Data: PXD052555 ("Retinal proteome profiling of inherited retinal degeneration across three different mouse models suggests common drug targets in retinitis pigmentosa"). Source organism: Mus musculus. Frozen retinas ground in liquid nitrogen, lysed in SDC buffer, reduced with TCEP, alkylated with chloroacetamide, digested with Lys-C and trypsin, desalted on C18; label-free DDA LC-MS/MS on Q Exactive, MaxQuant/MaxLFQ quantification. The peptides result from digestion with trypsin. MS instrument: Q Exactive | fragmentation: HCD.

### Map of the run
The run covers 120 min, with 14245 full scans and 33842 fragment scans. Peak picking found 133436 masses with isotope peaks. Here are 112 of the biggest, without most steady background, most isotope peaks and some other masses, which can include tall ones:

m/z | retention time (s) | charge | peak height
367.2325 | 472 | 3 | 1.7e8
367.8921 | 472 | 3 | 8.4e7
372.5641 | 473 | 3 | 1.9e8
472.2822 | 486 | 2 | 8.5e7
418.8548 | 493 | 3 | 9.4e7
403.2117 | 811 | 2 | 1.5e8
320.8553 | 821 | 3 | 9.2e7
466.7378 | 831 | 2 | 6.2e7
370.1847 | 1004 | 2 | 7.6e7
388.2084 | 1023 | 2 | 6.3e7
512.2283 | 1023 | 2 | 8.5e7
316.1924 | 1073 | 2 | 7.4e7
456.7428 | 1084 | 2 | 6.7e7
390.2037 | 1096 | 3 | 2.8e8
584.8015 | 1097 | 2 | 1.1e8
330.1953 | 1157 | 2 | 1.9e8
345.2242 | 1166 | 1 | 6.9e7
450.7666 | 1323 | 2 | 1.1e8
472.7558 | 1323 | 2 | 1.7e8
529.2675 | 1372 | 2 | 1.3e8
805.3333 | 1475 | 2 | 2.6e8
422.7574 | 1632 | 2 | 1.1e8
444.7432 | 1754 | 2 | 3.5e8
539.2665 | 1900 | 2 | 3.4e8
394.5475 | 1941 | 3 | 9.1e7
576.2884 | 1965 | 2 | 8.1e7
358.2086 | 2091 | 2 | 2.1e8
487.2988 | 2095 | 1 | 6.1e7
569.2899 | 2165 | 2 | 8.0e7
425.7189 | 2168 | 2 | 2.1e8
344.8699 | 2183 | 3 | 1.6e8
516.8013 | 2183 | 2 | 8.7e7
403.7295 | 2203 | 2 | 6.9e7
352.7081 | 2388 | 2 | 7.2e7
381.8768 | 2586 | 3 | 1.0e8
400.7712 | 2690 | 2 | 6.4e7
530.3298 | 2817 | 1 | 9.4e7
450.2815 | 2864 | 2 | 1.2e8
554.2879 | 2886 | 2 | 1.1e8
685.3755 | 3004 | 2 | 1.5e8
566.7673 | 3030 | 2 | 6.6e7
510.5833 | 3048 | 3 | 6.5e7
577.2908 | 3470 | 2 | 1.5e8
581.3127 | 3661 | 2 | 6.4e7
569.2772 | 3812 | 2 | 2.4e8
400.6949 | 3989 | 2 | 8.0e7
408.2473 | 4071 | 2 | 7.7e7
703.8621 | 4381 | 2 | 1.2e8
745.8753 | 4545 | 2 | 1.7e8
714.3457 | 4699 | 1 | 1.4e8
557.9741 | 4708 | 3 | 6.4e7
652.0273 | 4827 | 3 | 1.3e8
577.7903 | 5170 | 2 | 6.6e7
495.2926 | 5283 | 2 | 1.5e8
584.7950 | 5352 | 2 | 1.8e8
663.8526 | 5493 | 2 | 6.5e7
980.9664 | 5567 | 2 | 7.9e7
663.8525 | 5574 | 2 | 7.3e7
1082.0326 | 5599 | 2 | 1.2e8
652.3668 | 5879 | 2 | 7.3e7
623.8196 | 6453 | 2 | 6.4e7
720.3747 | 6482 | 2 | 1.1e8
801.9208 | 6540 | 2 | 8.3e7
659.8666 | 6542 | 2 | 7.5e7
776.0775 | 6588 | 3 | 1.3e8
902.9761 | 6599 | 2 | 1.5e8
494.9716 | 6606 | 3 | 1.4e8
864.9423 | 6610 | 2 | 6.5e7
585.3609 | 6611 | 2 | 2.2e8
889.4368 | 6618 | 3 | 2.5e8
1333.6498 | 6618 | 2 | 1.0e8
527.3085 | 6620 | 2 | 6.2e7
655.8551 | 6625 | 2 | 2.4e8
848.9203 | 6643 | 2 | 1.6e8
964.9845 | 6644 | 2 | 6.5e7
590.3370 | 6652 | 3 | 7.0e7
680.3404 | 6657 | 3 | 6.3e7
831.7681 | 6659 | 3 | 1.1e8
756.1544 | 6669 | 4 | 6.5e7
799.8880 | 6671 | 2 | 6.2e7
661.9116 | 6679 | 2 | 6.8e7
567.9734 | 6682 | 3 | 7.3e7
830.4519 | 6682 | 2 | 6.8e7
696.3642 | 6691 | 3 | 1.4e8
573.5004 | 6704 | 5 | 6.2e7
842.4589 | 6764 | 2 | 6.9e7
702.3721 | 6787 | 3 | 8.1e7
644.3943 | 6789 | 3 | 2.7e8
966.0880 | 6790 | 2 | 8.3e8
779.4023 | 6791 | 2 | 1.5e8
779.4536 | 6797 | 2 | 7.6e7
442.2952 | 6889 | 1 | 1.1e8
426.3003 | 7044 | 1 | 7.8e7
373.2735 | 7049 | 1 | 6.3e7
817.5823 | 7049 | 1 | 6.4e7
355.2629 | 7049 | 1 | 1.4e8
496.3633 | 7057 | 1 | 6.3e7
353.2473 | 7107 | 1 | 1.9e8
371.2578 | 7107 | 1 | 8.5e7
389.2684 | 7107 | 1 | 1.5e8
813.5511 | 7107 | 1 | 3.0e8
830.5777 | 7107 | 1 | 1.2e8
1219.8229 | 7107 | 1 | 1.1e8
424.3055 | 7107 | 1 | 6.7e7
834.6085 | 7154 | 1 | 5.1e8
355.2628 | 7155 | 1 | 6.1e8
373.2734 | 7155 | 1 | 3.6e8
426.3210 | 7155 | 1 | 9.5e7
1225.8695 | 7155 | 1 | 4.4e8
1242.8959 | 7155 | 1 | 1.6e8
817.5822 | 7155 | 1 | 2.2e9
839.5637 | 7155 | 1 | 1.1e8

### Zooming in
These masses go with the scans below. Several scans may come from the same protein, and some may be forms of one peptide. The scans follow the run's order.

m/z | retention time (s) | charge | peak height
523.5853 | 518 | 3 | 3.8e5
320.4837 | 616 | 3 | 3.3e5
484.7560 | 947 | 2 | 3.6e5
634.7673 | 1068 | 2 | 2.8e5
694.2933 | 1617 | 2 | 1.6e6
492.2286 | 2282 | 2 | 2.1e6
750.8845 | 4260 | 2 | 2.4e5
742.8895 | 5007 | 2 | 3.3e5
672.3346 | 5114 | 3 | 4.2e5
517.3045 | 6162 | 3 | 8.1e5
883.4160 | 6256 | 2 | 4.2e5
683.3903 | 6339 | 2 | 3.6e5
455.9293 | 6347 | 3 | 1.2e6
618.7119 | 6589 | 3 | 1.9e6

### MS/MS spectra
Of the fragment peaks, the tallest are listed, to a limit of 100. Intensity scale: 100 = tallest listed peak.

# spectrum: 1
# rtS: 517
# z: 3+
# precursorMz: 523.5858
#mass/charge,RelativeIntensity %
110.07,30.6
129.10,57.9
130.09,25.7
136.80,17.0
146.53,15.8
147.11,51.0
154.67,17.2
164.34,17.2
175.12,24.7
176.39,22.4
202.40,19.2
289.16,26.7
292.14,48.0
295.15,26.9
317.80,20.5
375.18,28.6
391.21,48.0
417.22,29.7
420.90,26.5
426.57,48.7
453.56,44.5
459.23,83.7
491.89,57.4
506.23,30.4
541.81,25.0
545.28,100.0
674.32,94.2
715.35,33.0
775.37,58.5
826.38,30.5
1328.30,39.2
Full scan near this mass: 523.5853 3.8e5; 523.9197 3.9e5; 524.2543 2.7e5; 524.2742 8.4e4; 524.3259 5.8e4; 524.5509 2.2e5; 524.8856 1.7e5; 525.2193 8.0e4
Best match: PGHVSQTSTEQQNR
Match confidence: 0.99
Source protein: G-patch domain and KOW motifs-containing protein (Gpkow, Q56A08)
Explained peaks: 110.07 is immonium H, 175.12 is y1, 289.16 is y2, 292.14 is b3, 391.21 is b4, 417.22 is y3, 545.28 is y4, 674.32 is y5, 775.37 is y6

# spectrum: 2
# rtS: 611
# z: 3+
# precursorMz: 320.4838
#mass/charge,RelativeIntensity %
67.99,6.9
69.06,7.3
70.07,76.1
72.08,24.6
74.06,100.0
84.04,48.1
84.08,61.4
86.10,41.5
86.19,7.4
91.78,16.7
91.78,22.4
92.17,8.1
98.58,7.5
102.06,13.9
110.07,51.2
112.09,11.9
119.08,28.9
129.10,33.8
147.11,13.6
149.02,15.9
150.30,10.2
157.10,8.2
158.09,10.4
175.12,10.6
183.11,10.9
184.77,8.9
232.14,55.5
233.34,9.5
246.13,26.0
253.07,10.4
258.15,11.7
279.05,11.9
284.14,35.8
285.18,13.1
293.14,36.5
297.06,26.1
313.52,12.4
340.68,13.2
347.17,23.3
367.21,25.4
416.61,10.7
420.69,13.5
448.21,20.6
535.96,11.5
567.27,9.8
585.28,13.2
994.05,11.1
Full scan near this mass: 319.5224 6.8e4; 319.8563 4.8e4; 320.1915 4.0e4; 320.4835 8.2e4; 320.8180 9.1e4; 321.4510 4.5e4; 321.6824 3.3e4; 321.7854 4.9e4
Best match: TC[Carbamidomethyl]IHTN[Deamidated]GR
Match confidence: 0.99
Source protein: Cathepsin B (Ctsb, P10605)
Explained peaks: 74.06 is a1, 86.10 is immonium L/I, 110.07 is immonium H, 112.09 is immonium R-NH3, 158.09 is y1-NH3, 175.12 is y1, 232.14 is y2, 284.14 is y5-H2O++, 293.14 is y5++, 340.68 is y6-H2O++, 347.17 is y3, 420.69 is y7-H2O++, 448.21 is y4, 585.28 is y5

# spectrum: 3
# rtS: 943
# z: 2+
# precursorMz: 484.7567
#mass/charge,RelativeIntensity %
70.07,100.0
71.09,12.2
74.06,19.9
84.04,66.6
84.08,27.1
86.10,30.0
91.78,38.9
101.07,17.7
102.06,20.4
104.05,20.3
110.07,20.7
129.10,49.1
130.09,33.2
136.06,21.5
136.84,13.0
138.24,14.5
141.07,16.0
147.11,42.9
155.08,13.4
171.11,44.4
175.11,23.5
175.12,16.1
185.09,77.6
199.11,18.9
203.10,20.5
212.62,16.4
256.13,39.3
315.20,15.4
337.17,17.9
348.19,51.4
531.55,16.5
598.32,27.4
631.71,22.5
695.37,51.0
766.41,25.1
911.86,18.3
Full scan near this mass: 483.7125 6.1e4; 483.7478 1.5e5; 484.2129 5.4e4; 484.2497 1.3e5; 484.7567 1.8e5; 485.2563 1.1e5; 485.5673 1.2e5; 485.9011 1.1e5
Best match: TTAPGPEPAK
Match confidence: 0.99
Source protein: Zinc finger CCCH domain-containing protein 18 (Zc3h18, Q0P678)
Explained peaks: 70.07 is immonium P, 74.06 is a1, 84.04 is immonium E-H2O, 84.08 is immonium K-NH3, 102.06 is immonium E, 129.10 is y1-H2O, 130.09 is y1-NH3, 147.11 is y1, 155.08 is int. PG, 175.11 is a2, 185.09 is b2-H2O, 203.10 is b2, 256.13 is b3-H2O, 315.20 is y3, 348.19 is y7++, 598.32 is y6, 695.37 is y7, 766.41 is y8

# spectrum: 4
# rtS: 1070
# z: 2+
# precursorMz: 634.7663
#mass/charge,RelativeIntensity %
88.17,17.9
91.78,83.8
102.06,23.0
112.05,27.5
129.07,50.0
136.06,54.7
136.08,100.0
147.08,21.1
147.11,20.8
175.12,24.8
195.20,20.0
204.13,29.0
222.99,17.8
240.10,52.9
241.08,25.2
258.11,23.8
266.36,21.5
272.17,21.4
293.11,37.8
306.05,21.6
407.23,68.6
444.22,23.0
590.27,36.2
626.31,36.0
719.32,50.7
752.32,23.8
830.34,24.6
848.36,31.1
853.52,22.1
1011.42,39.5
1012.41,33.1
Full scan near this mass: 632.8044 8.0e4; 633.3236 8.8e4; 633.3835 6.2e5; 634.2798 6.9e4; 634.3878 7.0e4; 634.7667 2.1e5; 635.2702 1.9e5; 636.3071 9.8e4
Best match: EQYEEEQEGK
Match confidence: 0.99
Source protein: Myosin-8 (Myh8, P13542) (or a close relative)
Explained peaks: 102.06 is a1, 136.08 is immonium Y, 147.11 is y1, 204.13 is y2, 240.10 is b2-H2O, 241.08 is b2-NH3, 258.11 is b2, 293.11 is int. YE, 444.22 is y4-NH3, 590.27 is y5, 719.32 is y6, 830.34 is y7-H2O, 848.36 is y7, 1011.42 is y8

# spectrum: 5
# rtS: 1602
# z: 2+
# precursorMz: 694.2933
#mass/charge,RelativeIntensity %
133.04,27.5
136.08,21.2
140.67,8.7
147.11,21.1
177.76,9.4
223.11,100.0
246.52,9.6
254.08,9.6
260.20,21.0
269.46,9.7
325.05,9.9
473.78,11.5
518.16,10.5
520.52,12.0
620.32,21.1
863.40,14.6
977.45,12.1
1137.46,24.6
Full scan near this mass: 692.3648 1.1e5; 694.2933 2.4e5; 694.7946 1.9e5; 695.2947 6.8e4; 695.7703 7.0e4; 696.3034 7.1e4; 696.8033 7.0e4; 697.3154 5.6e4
Best match: SYC[Carbamidomethyl]NDQSTGDIK
Match confidence: 0.90
Source protein: Hypoxanthine-guanine phosphoribosyltransferase (Hprt1, P00493)
Explained peaks: 133.04 is immonium C(cam), 136.08 is immonium Y, 147.11 is y1, 223.11 is a2, 260.20 is y2, 518.16 is int. C[Carbamidomethyl]NDQ, 620.32 is y6, 863.40 is y8, 977.45 is y9

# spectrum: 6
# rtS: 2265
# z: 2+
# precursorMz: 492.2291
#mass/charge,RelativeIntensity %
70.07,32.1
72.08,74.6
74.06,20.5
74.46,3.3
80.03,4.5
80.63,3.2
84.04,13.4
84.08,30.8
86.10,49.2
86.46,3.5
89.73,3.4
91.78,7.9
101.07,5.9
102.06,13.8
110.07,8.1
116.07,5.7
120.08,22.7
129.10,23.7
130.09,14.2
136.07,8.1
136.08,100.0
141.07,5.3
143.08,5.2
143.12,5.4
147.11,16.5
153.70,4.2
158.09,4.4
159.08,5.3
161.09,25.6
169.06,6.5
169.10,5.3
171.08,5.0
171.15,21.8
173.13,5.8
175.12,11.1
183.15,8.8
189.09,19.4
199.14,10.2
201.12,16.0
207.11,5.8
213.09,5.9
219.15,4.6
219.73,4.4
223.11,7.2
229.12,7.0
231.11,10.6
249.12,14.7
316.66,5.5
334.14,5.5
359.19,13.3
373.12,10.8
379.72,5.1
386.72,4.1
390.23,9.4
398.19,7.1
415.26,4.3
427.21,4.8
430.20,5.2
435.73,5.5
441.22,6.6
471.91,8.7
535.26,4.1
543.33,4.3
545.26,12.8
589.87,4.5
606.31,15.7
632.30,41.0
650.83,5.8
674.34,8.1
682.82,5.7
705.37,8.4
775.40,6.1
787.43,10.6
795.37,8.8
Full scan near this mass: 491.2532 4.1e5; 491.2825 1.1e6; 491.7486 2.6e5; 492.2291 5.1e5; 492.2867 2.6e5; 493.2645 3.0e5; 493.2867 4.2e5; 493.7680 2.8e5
Best match: TSYPDC[Carbamidomethyl]IK
Match confidence: 0.98
Source protein: Serotransferrin (Tf, Q921I1)
Explained peaks: 70.07 is immonium P, 74.06 is a1, 84.08 is immonium K-NH3, 86.10 is immonium L/I, 129.10 is y1-H2O, 130.09 is y1-NH3, 136.08 is immonium Y, 147.11 is y1, 161.09 is a2, 171.08 is b2-H2O, 189.09 is b2, 316.66 is y5++, 334.14 is b3-H2O, 373.12 is int. PDC[Carbamidomethyl], 398.19 is y6++, 535.26 is y4, 632.30 is y5, 795.37 is y6

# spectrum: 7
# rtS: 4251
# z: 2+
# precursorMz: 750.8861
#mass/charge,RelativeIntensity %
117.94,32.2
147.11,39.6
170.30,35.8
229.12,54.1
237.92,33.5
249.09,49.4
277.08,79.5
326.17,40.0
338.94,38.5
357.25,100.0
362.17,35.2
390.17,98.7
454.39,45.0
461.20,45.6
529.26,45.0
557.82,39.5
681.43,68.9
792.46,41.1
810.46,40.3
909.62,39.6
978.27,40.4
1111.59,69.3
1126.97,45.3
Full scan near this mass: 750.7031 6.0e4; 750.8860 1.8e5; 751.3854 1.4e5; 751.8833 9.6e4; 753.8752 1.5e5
Best match: M[Oxidation]EIATEEPLNPIK
Match confidence: 0.99
Source protein: Inorganic pyrophosphatase 2, mitochondrial (Ppa2, Q91VM9)
Explained peaks: 147.11 is y1, 249.09 is a2, 277.08 is b2, 326.17 is b3-CH4SO, 357.25 is y3, 362.17 is a3, 390.17 is b3, 461.20 is b4, 681.43 is y6, 792.46 is y7-H2O, 810.46 is y7, 1111.59 is y10

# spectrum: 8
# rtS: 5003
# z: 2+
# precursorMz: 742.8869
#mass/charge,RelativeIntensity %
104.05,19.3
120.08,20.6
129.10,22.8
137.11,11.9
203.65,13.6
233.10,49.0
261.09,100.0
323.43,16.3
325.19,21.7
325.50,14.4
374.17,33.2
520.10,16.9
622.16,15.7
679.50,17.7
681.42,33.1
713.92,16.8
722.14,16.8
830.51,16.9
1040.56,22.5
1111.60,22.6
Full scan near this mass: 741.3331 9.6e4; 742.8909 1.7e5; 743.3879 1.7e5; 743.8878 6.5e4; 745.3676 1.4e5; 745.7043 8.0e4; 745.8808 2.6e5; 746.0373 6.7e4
Relative to scan 7, the neutral mass is about 16.00 Da lighter. The peaks in common include scan 7's y6 and y10. Shifted by that mass: that scan's b2 to 261.09, b3 to 374.17.
Best match: MEIATEEPLNPIK
Match confidence: 0.90
Source protein: Inorganic pyrophosphatase 2, mitochondrial (Ppa2, Q91VM9)
Explained peaks: 104.05 is immonium M, 129.10 is y1-H2O, 233.10 is a2, 261.09 is b2, 325.19 is int. PLN, 374.17 is b3, 681.42 is y6, 1040.56 is y9, 1111.60 is y10

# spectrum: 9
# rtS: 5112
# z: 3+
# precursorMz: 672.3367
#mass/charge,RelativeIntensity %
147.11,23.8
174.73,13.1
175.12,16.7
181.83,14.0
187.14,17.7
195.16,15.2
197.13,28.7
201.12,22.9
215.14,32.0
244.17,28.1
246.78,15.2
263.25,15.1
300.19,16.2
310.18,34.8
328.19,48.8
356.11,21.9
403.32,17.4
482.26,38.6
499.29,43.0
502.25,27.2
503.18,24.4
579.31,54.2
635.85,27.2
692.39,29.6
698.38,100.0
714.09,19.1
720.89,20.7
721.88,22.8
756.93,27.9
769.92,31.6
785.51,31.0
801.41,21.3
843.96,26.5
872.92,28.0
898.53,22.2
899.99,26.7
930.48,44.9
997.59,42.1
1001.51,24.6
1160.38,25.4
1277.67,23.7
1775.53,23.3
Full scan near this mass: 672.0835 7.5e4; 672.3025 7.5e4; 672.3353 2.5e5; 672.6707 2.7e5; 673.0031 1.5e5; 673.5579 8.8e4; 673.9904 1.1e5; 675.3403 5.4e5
Best match: [Gln->pyro-Glu]-QEDFELLC[Carbamidomethyl]PDGTRKPVK
Match confidence: 0.99
Source protein: Serotransferrin (Tf, Q921I1)
Explained peaks: 147.11 is y1, 356.11 is b3, 499.29 is y9++, 503.18 is b4, 579.31 is y10++, 635.85 is y11++, 692.39 is y12++, 756.93 is y13++, 785.51 is y7, 997.59 is y9

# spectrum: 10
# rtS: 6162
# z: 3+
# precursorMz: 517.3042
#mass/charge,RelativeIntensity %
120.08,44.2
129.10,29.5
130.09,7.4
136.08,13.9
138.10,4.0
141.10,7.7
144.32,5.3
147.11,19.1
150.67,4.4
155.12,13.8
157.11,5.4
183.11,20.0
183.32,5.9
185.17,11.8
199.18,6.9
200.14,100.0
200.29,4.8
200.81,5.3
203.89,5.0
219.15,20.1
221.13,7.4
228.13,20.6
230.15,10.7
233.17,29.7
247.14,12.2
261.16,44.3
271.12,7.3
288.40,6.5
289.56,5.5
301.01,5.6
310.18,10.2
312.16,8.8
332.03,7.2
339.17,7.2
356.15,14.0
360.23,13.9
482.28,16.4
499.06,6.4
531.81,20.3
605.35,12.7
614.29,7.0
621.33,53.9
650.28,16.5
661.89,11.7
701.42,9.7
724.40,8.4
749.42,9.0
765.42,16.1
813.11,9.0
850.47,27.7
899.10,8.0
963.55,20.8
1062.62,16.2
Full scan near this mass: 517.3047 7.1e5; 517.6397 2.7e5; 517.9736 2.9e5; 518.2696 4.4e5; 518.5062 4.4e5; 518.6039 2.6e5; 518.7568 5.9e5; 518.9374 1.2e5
Best match: NILFVITKPDVYK
Match confidence: 0.99
Source protein: Nascent polypeptide-associated complex subunit alpha, muscle-specific form (Naca, P70670)
Explained peaks: 120.08 is immonium F, 129.10 is y1-H2O, 130.09 is y1-NH3, 136.08 is immonium Y, 147.11 is y1, 200.14 is a2, 219.15 is int. FV-CO, 228.13 is b2, 230.15 is int. TK, 233.17 is int. LF-CO, 247.14 is int. FV, 261.16 is int. LF, 310.18 is y2, 312.16 is int. PDV, 360.23 is int. LFV, 482.28 is y8++, 531.81 is y9++, 605.35 is y10++, 621.33 is y5, 661.89 is y11++, 749.42 is y6, 850.47 is y7, 963.55 is y8, 1062.62 is y9

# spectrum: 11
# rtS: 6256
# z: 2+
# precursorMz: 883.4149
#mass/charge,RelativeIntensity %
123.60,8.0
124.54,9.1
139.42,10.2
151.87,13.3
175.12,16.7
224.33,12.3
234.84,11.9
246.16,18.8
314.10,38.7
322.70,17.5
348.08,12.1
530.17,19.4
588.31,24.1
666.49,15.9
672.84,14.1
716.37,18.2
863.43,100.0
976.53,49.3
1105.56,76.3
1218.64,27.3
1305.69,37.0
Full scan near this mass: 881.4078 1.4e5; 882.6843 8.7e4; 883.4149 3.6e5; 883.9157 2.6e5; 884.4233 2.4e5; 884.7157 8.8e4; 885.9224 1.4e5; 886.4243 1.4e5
Best match: DDTESLEIFQNEVAR
Match confidence: 0.99
Source protein: Endoplasmic reticulum resident protein 44 (Erp44, Q9D1Q6)
Explained peaks: 175.12 is y1, 246.16 is y2, 314.10 is b3-H2O, 530.17 is b5-H2O, 588.31 is y5, 716.37 is y6, 863.43 is y7, 976.53 is y8, 1105.56 is y9, 1218.64 is y10, 1305.69 is y11

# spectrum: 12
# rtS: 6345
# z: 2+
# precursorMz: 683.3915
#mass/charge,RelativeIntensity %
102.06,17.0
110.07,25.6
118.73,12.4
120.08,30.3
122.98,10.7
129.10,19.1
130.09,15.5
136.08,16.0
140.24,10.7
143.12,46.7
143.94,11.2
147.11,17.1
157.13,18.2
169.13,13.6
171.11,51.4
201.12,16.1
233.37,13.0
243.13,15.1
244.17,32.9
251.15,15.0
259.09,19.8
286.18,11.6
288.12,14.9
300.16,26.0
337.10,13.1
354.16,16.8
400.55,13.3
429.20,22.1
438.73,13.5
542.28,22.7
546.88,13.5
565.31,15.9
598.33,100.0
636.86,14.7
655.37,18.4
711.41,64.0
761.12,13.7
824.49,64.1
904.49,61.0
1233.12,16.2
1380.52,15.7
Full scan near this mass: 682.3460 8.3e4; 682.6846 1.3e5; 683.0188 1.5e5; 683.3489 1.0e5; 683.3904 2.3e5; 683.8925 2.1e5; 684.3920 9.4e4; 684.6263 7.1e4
Best match: GLEELLIGGSHLK
Match confidence: 0.99
Source protein: Collagen alpha-1(VI) chain (Col6a1, Q04857)
Explained peaks: 102.06 is immonium E, 110.07 is immonium H, 129.10 is y1-H2O, 130.09 is y1-NH3, 143.12 is a2, 147.11 is y1, 171.11 is b2, 243.13 is int. LE, 251.15 is int. HL, 259.09 is int. EE, 300.16 is b3, 429.20 is b4, 542.28 is b5, 598.33 is y6, 655.37 is b6, 711.41 is y7, 824.49 is y8

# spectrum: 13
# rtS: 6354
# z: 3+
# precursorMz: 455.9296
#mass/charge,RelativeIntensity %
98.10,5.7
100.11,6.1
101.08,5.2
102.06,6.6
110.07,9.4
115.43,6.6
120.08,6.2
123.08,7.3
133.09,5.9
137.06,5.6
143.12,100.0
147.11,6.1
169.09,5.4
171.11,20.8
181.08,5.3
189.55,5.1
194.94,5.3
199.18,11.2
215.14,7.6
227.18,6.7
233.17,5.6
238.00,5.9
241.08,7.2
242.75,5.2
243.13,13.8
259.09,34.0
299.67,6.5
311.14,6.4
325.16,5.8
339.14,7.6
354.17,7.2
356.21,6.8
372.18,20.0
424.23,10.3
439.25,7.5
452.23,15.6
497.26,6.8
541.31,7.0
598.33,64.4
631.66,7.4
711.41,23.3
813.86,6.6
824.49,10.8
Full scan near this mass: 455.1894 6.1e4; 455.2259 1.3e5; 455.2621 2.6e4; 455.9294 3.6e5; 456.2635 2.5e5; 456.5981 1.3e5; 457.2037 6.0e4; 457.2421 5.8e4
The same neutral mass as scan 12, at another charge and at about the same time. Recurring here: scan 12's b2, y1, y6, y7 and y8.
Best match: GLEELLIGGSHLK
Match confidence: 0.99
Source protein: Collagen alpha-1(VI) chain (Col6a1, Q04857)
Explained peaks: 102.06 is immonium E, 110.07 is immonium H, 143.12 is a2, 147.11 is y1, 171.11 is b2, 199.18 is int. LL-CO, 215.14 is int. LE-CO, 227.18 is int. LL, 241.08 is int. EE-H2O, 243.13 is int. LE, 259.09 is int. EE, 299.67 is y6++, 339.14 is int. GGSH, 354.17 is int. LEE-H2O, 356.21 is y7++, 372.18 is int. LEE, 541.31 is y5, 598.33 is y6, 711.41 is y7, 824.49 is y8

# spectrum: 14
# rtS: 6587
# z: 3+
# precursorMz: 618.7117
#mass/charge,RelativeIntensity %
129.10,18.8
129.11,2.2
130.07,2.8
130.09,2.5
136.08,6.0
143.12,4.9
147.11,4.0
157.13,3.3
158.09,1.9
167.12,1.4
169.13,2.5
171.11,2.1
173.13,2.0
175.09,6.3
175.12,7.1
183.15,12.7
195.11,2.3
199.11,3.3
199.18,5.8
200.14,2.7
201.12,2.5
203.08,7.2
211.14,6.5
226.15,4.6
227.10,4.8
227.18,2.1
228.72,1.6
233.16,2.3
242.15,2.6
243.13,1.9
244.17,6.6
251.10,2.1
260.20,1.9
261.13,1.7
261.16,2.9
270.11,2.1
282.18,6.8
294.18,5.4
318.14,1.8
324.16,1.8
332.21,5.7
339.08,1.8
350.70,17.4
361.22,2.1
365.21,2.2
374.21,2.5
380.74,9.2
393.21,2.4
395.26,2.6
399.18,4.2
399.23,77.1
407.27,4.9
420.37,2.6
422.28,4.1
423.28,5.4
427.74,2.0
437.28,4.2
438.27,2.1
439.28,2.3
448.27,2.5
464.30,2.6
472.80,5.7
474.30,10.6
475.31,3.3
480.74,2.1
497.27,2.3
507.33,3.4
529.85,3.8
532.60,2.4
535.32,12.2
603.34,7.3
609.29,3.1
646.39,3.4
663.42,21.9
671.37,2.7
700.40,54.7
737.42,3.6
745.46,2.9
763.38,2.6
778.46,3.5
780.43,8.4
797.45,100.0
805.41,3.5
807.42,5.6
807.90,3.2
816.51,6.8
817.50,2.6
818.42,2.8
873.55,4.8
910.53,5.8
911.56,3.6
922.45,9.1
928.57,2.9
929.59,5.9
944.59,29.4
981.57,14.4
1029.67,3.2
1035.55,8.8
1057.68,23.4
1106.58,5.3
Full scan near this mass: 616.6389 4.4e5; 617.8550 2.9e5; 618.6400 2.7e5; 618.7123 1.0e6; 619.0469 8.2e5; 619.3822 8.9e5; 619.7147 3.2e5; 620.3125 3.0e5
Best match: KPPVLQPLALPPELSVR
Match confidence: 0.99
Source protein: Phosphoribosylformylglycinamidine synthase (Pfas, Q5SUR0)
Explained peaks: 158.09 is y1-NH3, 167.12 is int. PP-CO, 173.13 is int. LS-CO, 175.12 is y1, 183.15 is int. PL-CO, 195.11 is int. PP, 199.11 is int. PE-CO, 201.12 is int. LS, 211.14 is int. PL, 226.15 is b2, 227.10 is int. PE, 242.15 is int. LQ, 243.13 is int. EL, 282.18 is int. PLA, 294.18 is int. PPV, 324.16 is int. PPE, 332.21 is b6++, 350.70 is y6++, 361.22 is y3, 380.74 is b7++, 395.26 is int. PLAL, 399.23 is y7++, 407.27 is int. PPVL, 422.28 is b4, 437.28 is b8++, 472.80 is b9++, 474.30 is y4, 603.34 is y5, 646.39 is b6-NH3, 663.42 is b6, 700.40 is y6, 780.43 is y7-NH3, 797.45 is y7, 873.55 is b8, 910.53 is y8, 944.59 is b9, 981.57 is y9, 1057.68 is b10

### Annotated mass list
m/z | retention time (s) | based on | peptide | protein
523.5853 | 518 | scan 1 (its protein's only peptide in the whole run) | PGHVSQTSTEQQNR | Gpkow (rests on one peptide)
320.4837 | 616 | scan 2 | TC[Carbamidomethyl]IHTN[Deamidated]GR | Ctsb
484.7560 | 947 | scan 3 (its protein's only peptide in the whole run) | TTAPGPEPAK | Zc3h18 (rests on one peptide)
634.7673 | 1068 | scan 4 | EQYEEEQEGK | Myh8 (or a close relative)
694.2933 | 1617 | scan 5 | SYC[Carbamidomethyl]NDQSTGDIK | Hprt1
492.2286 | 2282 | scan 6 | TSYPDC[Carbamidomethyl]IK | Tf
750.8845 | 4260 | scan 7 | M[Oxidation]EIATEEPLNPIK | Ppa2
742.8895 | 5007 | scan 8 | MEIATEEPLNPIK | Ppa2
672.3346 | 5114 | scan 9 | [Gln->pyro-Glu]-QEDFELLC[Carbamidomethyl]PDGTRKPVK | Tf
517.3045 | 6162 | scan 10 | NILFVITKPDVYK | Naca
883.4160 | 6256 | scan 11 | DDTESLEIFQNEVAR | Erp44
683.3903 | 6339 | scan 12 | GLEELLIGGSHLK | Col6a1
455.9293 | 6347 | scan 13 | GLEELLIGGSHLK | Col6a1
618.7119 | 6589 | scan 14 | KPPVLQPLALPPELSVR | Pfas

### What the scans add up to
- Scans 6 and 9: 2 peptides of Serotransferrin (Tf, Q921I1). These scans cover residues 62-69 and 576-592 of its 697 residues.